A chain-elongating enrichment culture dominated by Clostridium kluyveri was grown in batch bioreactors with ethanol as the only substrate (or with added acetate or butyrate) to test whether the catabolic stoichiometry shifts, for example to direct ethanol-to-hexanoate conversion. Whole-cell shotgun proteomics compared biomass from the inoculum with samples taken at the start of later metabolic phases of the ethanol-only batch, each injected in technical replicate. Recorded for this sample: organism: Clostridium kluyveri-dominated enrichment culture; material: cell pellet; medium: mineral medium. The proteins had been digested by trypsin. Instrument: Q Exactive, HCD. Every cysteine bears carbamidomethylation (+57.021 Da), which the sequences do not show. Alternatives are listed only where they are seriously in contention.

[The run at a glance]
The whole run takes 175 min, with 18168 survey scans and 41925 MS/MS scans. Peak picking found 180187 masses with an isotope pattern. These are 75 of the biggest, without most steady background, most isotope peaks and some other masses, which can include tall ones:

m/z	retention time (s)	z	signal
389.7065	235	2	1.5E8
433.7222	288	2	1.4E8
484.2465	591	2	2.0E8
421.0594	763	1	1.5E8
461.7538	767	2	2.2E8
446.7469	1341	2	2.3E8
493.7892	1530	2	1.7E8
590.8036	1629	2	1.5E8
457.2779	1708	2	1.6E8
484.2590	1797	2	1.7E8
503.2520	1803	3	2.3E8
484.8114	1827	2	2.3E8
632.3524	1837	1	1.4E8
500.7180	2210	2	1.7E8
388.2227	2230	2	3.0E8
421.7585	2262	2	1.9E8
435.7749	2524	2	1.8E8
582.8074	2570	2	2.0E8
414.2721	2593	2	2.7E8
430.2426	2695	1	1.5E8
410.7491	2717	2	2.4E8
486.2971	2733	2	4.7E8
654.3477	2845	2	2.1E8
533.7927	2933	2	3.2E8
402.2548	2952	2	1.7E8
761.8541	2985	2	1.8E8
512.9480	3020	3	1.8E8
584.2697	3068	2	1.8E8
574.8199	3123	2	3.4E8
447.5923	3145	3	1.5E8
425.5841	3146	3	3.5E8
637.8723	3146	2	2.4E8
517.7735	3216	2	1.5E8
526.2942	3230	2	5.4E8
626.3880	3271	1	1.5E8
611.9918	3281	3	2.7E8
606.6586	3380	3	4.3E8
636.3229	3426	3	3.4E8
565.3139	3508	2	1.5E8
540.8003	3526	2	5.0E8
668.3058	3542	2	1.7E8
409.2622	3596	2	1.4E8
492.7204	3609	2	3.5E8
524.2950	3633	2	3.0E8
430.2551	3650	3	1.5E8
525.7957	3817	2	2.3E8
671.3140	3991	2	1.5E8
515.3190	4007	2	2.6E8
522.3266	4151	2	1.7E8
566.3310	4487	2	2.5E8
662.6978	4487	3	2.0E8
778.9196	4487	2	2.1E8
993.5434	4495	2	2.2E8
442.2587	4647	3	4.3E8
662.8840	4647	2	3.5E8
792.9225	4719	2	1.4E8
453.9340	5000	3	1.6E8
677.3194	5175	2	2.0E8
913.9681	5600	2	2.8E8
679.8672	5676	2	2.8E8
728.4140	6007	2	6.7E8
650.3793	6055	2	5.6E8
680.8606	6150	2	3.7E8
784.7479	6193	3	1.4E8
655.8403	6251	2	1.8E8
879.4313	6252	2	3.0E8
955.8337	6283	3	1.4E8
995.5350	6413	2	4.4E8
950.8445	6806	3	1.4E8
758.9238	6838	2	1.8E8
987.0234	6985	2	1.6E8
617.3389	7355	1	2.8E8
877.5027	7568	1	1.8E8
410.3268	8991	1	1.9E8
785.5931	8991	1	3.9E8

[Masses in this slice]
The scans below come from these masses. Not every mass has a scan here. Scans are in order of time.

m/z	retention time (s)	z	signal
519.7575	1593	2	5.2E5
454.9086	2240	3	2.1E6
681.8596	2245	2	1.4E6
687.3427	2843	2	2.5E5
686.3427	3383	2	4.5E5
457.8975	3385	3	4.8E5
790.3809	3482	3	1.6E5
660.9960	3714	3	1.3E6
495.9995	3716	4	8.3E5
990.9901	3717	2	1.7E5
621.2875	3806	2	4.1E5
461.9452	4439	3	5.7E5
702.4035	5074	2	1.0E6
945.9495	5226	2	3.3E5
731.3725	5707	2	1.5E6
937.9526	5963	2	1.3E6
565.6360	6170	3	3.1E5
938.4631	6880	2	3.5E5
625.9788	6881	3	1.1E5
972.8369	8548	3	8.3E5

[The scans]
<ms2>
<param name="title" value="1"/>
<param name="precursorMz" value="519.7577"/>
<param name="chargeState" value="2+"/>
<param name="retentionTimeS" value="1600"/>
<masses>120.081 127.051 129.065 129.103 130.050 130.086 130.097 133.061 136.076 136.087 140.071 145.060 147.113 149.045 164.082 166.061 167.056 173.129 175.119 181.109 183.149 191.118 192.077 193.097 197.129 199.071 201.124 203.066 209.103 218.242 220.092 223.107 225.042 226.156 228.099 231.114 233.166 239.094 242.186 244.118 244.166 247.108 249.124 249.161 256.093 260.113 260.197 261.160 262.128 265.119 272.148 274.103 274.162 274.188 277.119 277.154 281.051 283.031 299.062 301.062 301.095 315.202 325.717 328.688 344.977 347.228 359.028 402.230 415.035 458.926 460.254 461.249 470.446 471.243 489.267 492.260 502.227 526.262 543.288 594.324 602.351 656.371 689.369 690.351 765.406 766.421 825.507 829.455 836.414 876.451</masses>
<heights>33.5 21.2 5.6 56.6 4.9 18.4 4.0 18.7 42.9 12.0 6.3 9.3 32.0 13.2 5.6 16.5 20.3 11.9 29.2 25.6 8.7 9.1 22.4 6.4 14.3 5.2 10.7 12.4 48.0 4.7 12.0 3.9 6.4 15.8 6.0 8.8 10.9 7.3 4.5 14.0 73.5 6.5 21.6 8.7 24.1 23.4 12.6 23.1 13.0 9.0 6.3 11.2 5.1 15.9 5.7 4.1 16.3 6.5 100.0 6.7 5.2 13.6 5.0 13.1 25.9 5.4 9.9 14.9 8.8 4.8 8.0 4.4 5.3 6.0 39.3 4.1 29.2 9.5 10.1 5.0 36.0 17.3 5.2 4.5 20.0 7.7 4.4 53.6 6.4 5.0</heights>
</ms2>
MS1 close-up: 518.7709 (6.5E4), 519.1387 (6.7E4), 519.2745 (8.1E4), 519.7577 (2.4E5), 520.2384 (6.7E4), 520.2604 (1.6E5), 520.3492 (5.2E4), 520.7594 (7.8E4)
Assignments: 147.113 -> y1 | 244.166 -> y2 | 315.202 -> y3 | 402.230 -> y4 | 489.267 -> y5 | 602.351 -> y6 | 765.406 -> y7 | 145.060 -> b2 | 274.103 -> b3 | 129.103 -> y1-H2O | 130.086 -> y1-NH3 | 226.156 -> y2-H2O | 876.451 -> y8-H2O | 127.051 -> b2-H2O | 256.093 -> b3-H2O | 136.076 -> imm(Y)
Suggested sequence: GSEYLSSAPK (almost certain, 99%)

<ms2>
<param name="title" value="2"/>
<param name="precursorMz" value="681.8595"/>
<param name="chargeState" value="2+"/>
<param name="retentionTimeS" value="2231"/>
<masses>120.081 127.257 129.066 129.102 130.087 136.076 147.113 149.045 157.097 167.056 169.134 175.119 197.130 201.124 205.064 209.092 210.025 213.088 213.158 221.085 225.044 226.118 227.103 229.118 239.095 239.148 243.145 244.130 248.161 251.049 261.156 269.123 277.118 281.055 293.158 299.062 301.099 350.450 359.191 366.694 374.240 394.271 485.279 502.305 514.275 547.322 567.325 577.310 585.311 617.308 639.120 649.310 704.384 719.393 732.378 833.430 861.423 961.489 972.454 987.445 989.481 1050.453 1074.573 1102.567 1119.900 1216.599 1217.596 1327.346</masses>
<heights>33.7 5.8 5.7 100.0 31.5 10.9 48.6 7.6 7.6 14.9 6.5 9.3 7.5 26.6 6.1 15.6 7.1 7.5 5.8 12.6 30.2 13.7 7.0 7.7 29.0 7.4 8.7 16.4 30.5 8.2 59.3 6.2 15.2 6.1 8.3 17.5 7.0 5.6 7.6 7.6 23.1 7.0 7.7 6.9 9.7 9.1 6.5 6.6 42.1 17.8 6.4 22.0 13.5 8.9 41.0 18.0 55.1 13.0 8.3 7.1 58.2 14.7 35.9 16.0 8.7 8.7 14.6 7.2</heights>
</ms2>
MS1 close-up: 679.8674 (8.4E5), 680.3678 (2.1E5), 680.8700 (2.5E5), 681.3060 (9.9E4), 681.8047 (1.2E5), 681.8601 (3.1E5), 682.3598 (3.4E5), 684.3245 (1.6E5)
Assignments: 147.113 -> y1 | 261.156 -> y2 | 374.240 -> y3 | 502.305 -> y4 | 514.275 -> b6 | 585.311 -> b7 | 293.158 -> b7++ | 732.378 -> b8 | 366.694 -> b8++ | 861.423 -> b9 | 989.481 -> b10 | 1102.567 -> b11 | 1216.599 -> b12 | 129.102 -> y1-H2O | 130.087 -> y1-NH3 | 243.145 -> y2-H2O | 244.130 -> y2-NH3 | 972.454 -> b10-NH3 | 704.384 -> a8 | 833.430 -> a9 | 961.489 -> a10 | 1074.573 -> a11 | 129.066 -> internal-GA | 277.118 -> internal-FE | 120.081 -> imm(F)
Suggested sequence: RGGATAAFEQLNK (almost certain, 99%)

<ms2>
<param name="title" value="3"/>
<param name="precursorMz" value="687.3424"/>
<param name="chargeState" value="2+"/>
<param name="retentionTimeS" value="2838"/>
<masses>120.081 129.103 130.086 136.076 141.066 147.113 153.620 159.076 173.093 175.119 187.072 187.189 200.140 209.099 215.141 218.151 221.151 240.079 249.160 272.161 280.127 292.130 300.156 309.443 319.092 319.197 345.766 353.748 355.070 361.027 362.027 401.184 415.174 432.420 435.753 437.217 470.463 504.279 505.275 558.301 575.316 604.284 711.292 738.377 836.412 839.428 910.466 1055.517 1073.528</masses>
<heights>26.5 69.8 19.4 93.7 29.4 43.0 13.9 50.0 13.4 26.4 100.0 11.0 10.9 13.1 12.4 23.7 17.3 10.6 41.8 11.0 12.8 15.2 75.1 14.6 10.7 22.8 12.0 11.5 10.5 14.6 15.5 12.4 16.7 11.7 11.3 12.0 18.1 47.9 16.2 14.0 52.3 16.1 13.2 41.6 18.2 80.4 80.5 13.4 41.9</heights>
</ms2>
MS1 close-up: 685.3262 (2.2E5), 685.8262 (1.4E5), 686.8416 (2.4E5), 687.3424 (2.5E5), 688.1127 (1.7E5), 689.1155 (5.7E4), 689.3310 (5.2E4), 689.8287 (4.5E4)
Assignments: 147.113 -> y1 | 218.151 -> y2 | 319.197 -> y3 | 504.279 -> y5 | 575.316 -> y6 | 738.377 -> y7 | 839.428 -> y8 | 910.466 -> y9 | 1073.528 -> y10 | 187.072 -> b2 | 300.156 -> b3 | 129.103 -> y1-H2O | 130.086 -> y1-NH3 | 200.140 -> y2-H2O | 1055.517 -> y10-H2O | 159.076 -> a2 | 272.161 -> a3 | 173.093 -> internal-AT | 292.130 -> internal-YAG | 136.076 -> imm(Y)
Suggested sequence: GELYATYAGQTAK at M+1 (almost certain, 99%)

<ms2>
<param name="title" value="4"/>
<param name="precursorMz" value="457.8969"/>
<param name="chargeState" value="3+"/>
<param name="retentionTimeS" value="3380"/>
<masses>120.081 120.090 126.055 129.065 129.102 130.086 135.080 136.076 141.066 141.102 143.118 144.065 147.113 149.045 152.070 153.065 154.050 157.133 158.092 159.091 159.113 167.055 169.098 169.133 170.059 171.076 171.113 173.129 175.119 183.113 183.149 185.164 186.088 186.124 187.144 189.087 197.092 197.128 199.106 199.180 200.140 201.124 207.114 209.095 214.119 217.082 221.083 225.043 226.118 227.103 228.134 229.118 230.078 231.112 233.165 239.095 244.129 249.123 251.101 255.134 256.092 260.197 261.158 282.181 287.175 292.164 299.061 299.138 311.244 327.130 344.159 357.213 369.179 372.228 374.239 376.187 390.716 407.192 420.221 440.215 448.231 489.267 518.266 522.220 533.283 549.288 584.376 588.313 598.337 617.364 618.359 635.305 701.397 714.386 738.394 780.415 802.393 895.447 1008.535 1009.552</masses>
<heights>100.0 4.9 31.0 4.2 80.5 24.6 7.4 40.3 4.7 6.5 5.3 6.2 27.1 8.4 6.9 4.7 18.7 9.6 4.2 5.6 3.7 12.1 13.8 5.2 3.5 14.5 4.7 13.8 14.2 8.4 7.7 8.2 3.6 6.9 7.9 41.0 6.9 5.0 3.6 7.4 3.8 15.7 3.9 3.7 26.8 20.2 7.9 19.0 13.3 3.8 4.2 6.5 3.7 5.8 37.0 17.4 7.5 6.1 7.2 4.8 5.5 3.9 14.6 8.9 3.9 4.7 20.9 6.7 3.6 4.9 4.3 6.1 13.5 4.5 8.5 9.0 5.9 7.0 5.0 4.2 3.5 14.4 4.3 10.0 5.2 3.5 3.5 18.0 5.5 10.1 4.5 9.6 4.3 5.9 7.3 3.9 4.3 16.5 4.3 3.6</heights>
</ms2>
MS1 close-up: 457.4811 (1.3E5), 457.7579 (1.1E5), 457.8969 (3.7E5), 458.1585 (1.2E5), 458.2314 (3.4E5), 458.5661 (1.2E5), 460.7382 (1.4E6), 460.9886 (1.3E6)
Assignments: 147.113 -> y1 | 261.158 -> y2 | 374.239 -> y3 | 489.267 -> y4 | 617.364 -> y5 | 780.415 -> y6 | 390.716 -> y6++ | 895.447 -> y7 | 448.231 -> y7++ | 1008.535 -> y8 | 217.082 -> b2 | 129.102 -> y1-H2O | 130.086 -> y1-NH3 | 244.129 -> y2-NH3 | 357.213 -> y3-NH3 | 189.087 -> a2 | 376.187 -> internal-FID | 407.192 -> internal-DYK | 522.220 -> internal-DYKD | 120.081 -> imm(F) | 136.076 -> imm(Y)
Suggested sequence: SEFIDYKDINK (almost certain, 99%)

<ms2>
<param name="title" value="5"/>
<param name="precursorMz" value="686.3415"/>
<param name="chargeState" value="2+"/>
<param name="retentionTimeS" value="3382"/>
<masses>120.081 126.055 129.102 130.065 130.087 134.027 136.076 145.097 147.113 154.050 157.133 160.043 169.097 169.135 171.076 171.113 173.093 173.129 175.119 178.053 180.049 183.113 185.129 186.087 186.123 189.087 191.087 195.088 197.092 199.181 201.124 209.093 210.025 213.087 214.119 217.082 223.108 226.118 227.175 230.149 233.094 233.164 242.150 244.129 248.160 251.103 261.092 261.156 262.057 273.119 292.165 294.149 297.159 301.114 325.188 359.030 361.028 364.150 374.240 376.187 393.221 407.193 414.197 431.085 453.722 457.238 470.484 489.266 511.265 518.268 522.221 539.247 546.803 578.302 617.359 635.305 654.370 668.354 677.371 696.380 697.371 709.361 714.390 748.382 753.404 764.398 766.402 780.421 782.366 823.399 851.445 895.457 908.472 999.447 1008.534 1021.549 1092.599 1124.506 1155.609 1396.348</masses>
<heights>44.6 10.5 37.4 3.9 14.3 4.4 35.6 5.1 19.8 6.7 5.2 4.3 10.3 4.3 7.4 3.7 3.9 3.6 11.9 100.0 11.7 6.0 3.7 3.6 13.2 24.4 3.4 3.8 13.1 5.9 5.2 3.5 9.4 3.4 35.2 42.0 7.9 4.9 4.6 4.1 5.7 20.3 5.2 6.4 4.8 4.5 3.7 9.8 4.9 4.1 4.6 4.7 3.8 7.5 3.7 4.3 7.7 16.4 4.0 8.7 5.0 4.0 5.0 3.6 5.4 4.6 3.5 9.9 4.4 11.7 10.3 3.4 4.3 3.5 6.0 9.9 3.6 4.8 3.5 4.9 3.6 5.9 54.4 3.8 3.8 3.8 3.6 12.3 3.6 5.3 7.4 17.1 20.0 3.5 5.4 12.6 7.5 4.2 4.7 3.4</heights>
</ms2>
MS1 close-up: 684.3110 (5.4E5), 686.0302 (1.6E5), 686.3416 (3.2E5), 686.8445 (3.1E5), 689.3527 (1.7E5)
The same neutral mass as scan 4, in a different charge state and at about the same time. Shared peaks include that scan's y1, y2, y3, y4, y5, y6, y7 and y8.
Assignments: 147.113 -> y1 | 261.156 -> y2 | 374.240 -> y3 | 489.266 -> y4 | 617.359 -> y5 | 780.421 -> y6 | 895.457 -> y7 | 1008.534 -> y8 | 1155.609 -> y9 | 578.302 -> y9++ | 217.082 -> b2 | 364.150 -> b3 | 129.102 -> y1-H2O | 130.087 -> y1-NH3 | 244.129 -> y2-NH3 | 189.087 -> a2 | 376.187 -> internal-FID | 407.193 -> internal-DYK | 522.221 -> internal-DYKD | 539.247 -> internal-FIDY | 120.081 -> imm(F) | 136.076 -> imm(Y)
Suggested sequence: SEFIDYKDINK (almost certain, 99%)

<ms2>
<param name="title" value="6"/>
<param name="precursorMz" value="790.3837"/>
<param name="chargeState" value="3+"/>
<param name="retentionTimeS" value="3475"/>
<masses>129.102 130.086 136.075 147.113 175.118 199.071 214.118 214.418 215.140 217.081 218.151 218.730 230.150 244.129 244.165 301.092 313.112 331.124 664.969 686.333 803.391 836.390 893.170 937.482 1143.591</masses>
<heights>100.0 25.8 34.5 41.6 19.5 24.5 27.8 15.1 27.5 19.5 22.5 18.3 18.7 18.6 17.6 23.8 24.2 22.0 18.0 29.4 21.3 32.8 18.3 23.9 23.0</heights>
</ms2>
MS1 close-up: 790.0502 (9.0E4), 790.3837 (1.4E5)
Assignments: 147.113 -> y1 | 218.151 -> y2 | 686.333 -> y6 | 1143.591 -> y10 | 937.482 -> y16++ | 217.081 -> b2 | 331.124 -> b3 | 129.102 -> y1-H2O | 130.086 -> y1-NH3 | 199.071 -> b2-H2O | 313.112 -> b3-H2O | 215.140 -> internal-TL | 230.150 -> internal-TK | 244.129 -> internal-DK | 136.075 -> imm(Y)
Suggested sequence: DTNYCTLDKIEVTKHEAMAK at M+2 (highly likely, 90%)

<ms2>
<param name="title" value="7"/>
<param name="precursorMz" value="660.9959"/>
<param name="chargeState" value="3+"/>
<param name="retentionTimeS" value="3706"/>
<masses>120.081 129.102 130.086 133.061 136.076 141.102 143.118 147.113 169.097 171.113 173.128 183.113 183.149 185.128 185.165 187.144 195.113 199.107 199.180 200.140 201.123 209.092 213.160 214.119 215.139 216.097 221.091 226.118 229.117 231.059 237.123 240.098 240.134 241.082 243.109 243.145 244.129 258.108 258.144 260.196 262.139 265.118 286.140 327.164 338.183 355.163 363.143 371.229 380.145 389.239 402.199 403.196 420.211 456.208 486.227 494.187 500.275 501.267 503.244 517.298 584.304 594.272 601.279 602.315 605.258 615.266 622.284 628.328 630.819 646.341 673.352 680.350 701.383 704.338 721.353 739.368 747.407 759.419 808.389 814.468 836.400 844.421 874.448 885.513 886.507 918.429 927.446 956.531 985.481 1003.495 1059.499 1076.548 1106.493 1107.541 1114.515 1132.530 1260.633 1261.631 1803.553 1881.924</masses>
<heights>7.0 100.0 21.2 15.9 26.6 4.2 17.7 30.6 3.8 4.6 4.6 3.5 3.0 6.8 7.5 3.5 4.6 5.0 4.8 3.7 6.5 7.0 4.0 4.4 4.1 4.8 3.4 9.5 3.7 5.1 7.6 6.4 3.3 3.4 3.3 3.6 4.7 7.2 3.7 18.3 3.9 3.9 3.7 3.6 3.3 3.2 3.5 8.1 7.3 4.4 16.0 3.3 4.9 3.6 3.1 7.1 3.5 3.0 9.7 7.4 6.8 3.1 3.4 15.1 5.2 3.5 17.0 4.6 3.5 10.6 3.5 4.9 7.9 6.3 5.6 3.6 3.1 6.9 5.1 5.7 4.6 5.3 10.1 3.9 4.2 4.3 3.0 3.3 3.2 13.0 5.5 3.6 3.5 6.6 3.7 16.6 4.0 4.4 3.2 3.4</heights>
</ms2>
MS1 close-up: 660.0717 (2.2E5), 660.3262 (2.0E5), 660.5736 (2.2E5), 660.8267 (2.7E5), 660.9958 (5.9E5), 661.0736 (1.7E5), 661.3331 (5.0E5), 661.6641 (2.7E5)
Assignments: 147.113 -> y1 | 260.196 -> y2 | 389.239 -> y3 | 517.298 -> y4 | 646.341 -> y5 | 759.419 -> y6 | 874.448 -> y7 | 1003.495 -> y8 | 1132.530 -> y9 | 1260.633 -> y10 | 630.819 -> y10++ | 680.350 -> y11++ | 243.145 -> b2 | 622.284 -> b5 | 721.353 -> b6 | 1107.541 -> b9 | 129.102 -> y1-H2O | 130.086 -> y1-NH3 | 371.229 -> y3-H2O | 500.275 -> y4-NH3 | 628.328 -> y5-H2O | 985.481 -> y8-H2O | 1114.515 -> y9-H2O | 918.429 -> y15-NH3++ | 226.118 -> b2-NH3 | 327.164 -> b3-NH3 | 605.258 -> b5-NH3 | 380.145 -> internal-TYD | 494.187 -> internal-NTYD | 136.076 -> imm(Y) | 1261.631 -> y10 M+1
Suggested sequence: KNTYDVKEEDIEQELK (almost certain, 99%)

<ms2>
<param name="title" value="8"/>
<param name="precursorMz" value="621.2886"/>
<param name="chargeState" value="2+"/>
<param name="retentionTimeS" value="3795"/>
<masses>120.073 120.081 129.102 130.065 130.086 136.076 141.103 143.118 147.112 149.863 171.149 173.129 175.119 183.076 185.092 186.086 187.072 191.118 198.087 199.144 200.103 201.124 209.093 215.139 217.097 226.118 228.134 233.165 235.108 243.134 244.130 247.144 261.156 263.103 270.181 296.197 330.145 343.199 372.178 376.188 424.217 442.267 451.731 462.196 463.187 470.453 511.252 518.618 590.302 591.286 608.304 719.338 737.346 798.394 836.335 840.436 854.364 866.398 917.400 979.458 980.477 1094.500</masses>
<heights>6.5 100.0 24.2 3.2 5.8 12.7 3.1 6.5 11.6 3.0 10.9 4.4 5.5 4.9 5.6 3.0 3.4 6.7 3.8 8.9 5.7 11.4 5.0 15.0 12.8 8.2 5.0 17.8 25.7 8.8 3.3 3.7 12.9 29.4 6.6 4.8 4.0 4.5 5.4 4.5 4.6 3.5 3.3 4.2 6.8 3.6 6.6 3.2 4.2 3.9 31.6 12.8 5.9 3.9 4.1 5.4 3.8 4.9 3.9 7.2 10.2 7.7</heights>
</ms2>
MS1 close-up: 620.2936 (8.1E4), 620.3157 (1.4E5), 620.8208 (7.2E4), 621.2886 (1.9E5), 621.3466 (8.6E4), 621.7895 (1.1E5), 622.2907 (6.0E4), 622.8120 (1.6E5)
Assignments: 147.112 -> y1 | 261.156 -> y2 | 424.217 -> y3 | 511.252 -> y4 | 608.304 -> y5 | 737.346 -> y6 | 866.398 -> y7 | 1094.500 -> y9 | 263.103 -> b2 | 376.188 -> b3 | 129.102 -> y1-H2O | 130.086 -> y1-NH3 | 244.130 -> y2-NH3 | 719.338 -> y6-H2O | 235.108 -> a2 | 185.092 -> internal-PS | 215.139 -> internal-LE-CO | 243.134 -> internal-LE | 372.178 -> internal-LEE | 462.196 -> internal-PSYN | 120.081 -> imm(F) | 136.076 -> imm(Y)
Suggested sequence: FDLEEPSYNK (almost certain, 99%)

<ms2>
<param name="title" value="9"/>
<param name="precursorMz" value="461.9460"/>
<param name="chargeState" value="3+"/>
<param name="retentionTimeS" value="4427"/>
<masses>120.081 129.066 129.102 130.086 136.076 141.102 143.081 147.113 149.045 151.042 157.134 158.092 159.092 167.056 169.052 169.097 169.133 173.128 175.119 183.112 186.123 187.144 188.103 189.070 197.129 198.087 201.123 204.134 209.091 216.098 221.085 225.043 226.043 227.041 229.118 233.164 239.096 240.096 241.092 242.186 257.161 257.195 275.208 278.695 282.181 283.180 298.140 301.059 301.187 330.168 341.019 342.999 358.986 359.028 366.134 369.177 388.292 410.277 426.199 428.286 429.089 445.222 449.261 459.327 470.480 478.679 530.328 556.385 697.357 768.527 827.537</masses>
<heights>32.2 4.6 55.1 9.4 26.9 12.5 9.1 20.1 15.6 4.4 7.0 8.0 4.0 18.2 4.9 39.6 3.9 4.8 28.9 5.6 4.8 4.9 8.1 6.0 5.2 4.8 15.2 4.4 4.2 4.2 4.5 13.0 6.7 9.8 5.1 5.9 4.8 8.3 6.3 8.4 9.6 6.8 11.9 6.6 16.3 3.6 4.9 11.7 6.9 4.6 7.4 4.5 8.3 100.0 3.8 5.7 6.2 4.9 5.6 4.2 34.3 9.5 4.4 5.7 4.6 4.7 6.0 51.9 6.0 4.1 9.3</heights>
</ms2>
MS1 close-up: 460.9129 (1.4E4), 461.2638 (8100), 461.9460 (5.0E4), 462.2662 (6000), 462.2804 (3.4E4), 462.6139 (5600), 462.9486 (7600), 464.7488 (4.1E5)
Assignments: 147.113 -> y1 | 275.208 -> y2 | 388.292 -> y3 | 459.327 -> y4 | 556.385 -> y5 | 278.695 -> y5++ | 827.537 -> y8 | 216.098 -> b2 | 129.102 -> y1-H2O | 130.086 -> y1-NH3 | 257.195 -> y2-H2O | 198.087 -> b2-H2O | 426.199 -> b4-H2O | 697.357 -> b7-H2O | 188.103 -> a2 | 301.187 -> a3
Suggested sequence: NTLDLSAIPAIKK (almost certain, 99%)

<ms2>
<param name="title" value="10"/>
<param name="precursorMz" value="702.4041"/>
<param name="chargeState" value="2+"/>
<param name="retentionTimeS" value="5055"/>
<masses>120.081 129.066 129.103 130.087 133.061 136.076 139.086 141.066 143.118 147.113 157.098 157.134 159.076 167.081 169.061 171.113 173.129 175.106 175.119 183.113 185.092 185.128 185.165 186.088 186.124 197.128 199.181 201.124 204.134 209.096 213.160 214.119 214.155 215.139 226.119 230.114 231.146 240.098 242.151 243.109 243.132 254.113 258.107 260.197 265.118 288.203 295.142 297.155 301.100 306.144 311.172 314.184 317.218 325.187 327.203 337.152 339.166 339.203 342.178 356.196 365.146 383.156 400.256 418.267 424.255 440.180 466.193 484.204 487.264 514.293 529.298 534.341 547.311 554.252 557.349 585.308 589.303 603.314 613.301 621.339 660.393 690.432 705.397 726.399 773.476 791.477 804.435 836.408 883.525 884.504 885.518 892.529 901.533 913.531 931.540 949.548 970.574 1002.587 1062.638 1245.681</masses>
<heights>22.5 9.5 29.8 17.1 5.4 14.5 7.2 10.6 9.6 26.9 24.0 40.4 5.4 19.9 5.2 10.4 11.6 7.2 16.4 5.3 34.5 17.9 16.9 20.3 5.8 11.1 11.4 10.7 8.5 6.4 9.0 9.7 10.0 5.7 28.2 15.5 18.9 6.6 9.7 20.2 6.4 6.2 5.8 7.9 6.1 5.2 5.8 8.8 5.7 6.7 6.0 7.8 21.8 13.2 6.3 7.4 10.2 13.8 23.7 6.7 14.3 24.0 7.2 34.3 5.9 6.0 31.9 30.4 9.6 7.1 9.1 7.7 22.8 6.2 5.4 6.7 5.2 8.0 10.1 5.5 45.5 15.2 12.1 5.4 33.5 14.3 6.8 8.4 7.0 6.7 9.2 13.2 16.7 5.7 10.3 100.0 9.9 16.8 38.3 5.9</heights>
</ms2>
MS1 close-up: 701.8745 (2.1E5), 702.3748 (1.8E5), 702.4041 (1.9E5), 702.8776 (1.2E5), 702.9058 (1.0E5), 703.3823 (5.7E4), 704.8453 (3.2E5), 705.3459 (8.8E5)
Assignments: 175.119 -> y1 | 288.203 -> y2 | 534.341 -> y4 | 690.432 -> y6 | 791.477 -> y7 | 892.529 -> y8 | 949.548 -> y9 | 1062.638 -> y10 | 157.098 -> b2 | 214.119 -> b3 | 342.178 -> b4 | 773.476 -> y7-H2O | 931.540 -> y9-H2O | 139.086 -> b2-H2O | 129.103 -> a2 | 186.124 -> a3 | 314.184 -> a4 | 243.109 -> internal-GGQ | 356.196 -> internal-GGQI | 120.081 -> imm(F)
Suggested sequence: VGGQIGTTGVFVIR (almost certain, 99%)

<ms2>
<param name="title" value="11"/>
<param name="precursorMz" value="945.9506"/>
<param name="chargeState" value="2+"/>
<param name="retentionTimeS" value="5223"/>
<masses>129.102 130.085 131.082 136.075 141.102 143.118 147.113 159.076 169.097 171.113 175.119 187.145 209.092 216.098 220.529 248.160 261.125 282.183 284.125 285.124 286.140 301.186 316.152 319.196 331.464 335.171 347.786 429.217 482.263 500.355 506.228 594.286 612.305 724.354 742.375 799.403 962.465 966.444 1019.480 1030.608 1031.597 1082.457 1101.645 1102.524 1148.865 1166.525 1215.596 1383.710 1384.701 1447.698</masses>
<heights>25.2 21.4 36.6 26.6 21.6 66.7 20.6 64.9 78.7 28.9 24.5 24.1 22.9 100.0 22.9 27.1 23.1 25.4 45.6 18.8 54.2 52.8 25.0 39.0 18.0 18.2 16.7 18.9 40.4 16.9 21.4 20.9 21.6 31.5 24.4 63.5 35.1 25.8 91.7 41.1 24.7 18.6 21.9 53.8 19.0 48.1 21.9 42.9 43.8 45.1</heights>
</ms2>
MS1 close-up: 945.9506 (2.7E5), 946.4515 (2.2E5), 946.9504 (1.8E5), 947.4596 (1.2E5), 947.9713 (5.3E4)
Assignments: 147.113 -> y1 | 248.160 -> y2 | 319.196 -> y3 | 482.263 -> y4 | 742.375 -> y6 | 799.403 -> y7 | 962.465 -> y8 | 1019.480 -> y9 | 1166.525 -> y10 | 1447.698 -> y13 | 724.354 -> y13++ | 159.076 -> b2 | 216.098 -> b3 | 612.305 -> b7 | 129.102 -> y1-H2O | 130.085 -> y1-NH3 | 301.186 -> y3-H2O | 1102.524 -> y10-CH4SO | 594.286 -> b7-H2O | 131.082 -> a2 | 141.102 -> internal-PA-CO | 143.118 -> internal-GL-CO | 169.097 -> internal-PA | 171.113 -> internal-GL | 261.125 -> internal-IM[Oxidation] | 282.183 -> internal-PAI | 284.125 -> internal-DPA | 286.140 -> internal-GLD | 429.217 -> internal-PAIM[Oxidation] | 136.075 -> imm(Y)
Suggested sequence: SAGLDPAIM[Oxidation]GYGPYYATK (almost certain, 99%)

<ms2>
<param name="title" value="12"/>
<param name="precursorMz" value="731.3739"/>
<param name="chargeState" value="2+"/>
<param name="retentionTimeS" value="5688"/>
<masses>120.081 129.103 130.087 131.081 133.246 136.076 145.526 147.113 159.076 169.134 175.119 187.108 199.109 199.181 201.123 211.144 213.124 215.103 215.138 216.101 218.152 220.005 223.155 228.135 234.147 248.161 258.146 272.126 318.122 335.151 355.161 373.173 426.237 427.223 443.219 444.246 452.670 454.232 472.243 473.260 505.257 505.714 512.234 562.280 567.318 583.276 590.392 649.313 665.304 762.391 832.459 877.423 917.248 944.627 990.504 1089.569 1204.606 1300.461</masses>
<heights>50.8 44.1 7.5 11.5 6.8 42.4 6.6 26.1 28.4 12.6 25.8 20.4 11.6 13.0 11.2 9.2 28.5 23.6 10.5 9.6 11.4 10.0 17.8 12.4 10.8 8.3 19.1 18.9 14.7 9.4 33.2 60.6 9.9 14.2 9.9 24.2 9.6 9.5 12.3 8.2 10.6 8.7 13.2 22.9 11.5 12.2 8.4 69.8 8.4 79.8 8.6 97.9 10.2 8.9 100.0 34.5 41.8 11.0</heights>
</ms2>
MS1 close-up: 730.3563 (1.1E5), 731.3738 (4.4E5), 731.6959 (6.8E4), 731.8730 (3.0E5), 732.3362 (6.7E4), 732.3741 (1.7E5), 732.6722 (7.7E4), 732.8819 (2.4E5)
Assignments: 175.119 -> y1 | 335.151 -> y2 | 505.257 -> y4 | 562.280 -> y5 | 649.313 -> y6 | 762.391 -> y7 | 877.423 -> y8 | 990.504 -> y9 | 1089.569 -> y10 | 1204.606 -> y11 | 159.076 -> b2 | 258.146 -> b3 | 373.173 -> b4 | 472.243 -> b5 | 318.122 -> y2-NH3 | 355.161 -> b4-H2O | 454.232 -> b5-H2O | 567.318 -> b6-H2O | 131.081 -> a2 | 444.246 -> a5 | 187.108 -> internal-VD-CO | 201.123 -> internal-IS | 215.103 -> internal-VD | 228.135 -> internal-GGL | 272.126 -> internal-GVD
Suggested sequence: TGVDVLDISGGLCR (almost certain, 99%)

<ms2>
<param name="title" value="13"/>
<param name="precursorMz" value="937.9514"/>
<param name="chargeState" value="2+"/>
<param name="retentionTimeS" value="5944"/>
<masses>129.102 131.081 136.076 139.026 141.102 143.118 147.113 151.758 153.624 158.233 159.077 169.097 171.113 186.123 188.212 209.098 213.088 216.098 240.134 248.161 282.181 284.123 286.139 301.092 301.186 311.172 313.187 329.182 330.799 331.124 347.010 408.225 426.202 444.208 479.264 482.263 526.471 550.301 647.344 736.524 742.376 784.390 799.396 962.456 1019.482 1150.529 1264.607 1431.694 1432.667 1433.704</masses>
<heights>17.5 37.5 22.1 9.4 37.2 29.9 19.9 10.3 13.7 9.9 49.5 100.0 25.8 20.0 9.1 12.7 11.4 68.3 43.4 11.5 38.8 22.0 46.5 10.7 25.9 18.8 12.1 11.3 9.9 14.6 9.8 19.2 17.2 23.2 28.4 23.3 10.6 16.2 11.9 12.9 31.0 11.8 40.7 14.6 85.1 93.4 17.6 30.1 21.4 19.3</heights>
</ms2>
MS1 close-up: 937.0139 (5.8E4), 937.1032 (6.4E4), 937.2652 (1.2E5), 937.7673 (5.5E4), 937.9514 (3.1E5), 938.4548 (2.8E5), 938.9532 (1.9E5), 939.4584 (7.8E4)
Relative to scan 11, this peptide measures about 16.00 Da lighter. Shared peaks include scan 11's b3, y1, y2, y4, y6, y7, y8 and y9. Shifted by that mass: that scan's y10 to 1150.529, y13 to 1431.694.
Assignments: 147.113 -> y1 | 248.161 -> y2 | 482.263 -> y4 | 742.376 -> y6 | 799.396 -> y7 | 962.456 -> y8 | 1019.482 -> y9 | 1150.529 -> y10 | 1431.694 -> y13 | 159.077 -> b2 | 216.098 -> b3 | 329.182 -> b4 | 444.208 -> b5 | 129.102 -> y1-H2O | 301.186 -> y3-H2O | 311.172 -> b4-H2O | 426.202 -> b5-H2O | 131.081 -> a2 | 141.102 -> internal-PA-CO | 143.118 -> internal-GL-CO | 169.097 -> internal-PA | 171.113 -> internal-GL | 213.088 -> internal-DP | 282.181 -> internal-PAI | 284.123 -> internal-DPA | 286.139 -> internal-GLD | 136.076 -> imm(Y)
Suggested sequence: SAGLDPAIMGYGPYYATK (almost certain, 99%)

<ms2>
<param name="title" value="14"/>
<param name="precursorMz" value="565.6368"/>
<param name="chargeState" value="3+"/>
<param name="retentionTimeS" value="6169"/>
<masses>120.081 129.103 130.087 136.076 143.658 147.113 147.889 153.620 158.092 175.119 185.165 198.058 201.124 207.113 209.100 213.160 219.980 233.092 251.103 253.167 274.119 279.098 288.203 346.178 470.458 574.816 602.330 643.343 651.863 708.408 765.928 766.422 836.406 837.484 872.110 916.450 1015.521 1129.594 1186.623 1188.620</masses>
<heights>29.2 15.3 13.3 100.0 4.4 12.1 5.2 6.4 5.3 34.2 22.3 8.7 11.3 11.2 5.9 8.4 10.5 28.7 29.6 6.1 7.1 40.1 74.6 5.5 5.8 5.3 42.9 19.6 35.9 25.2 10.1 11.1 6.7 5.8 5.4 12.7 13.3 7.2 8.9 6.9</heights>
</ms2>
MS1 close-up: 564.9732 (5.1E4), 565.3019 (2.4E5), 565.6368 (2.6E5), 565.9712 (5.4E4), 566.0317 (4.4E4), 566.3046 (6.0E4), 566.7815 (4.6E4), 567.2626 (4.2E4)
Assignments: 175.119 -> y1 | 288.203 -> y2 | 643.343 -> y5 | 602.330 -> y10++ | 651.863 -> y11++ | 708.408 -> y12++ | 765.928 -> y13++ | 279.098 -> b2 | 574.816 -> b10++ | 158.092 -> y1-NH3 | 1129.594 -> y9-NH3 | 1186.623 -> y10-NH3 | 251.103 -> a2 | 185.165 -> internal-IV-CO | 213.160 -> internal-IV | 120.081 -> imm(F) | 136.076 -> imm(Y)
Suggested sequence: YDIVGSFLRPEEIR at M+1 (almost certain, 99%)

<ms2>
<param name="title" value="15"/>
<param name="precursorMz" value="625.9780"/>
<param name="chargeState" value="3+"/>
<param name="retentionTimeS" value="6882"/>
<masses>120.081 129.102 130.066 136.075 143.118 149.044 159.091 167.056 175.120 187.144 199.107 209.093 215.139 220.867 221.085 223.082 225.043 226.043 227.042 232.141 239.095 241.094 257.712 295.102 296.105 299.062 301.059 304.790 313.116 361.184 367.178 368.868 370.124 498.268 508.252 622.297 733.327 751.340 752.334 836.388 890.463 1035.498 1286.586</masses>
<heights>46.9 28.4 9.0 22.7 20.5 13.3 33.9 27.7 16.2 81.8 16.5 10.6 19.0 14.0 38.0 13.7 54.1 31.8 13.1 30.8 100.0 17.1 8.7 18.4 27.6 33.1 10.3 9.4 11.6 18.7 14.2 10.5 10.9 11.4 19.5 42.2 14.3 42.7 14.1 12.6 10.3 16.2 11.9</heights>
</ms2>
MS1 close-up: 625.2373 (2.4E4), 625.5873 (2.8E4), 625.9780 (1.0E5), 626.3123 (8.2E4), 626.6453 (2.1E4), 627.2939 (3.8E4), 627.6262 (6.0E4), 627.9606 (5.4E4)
Assignments: 175.120 -> y1 | 232.141 -> y2 | 361.184 -> y3 | 508.252 -> y4 | 622.297 -> y5 | 751.340 -> y6 | 1035.498 -> y9 | 215.139 -> b2 | 733.327 -> y6-H2O | 187.144 -> a2 | 498.268 -> internal-LPTW | 120.081 -> imm(F) | 159.091 -> imm(W)
Suggested sequence: TLPTWLEGNIENFEGR (almost certain, 99%)

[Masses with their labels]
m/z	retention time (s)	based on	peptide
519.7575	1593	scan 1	GSEYLSSAPK
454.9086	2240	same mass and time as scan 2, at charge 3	RGGATAAFEQLNK
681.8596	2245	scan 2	RGGATAAFEQLNK
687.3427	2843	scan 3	GELYATYAGQTAK at M+1
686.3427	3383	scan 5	SEFIDYKDINK
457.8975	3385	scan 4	SEFIDYKDINK
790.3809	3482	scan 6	DTNYCTLDKIEVTKHEAMAK at M+2
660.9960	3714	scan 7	KNTYDVKEEDIEQELK
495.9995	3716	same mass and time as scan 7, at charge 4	KNTYDVKEEDIEQELK
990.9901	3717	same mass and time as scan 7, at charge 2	KNTYDVKEEDIEQELK
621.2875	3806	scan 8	FDLEEPSYNK
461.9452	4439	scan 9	NTLDLSAIPAIKK
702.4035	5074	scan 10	VGGQIGTTGVFVIR
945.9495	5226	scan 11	SAGLDPAIM[Oxidation]GYGPYYATK
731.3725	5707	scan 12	TGVDVLDISGGLCR
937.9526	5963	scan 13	SAGLDPAIMGYGPYYATK
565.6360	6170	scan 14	YDIVGSFLRPEEIR at M+1
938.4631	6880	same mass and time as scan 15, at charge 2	TLPTWLEGNIENFEGR
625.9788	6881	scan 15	TLPTWLEGNIENFEGR
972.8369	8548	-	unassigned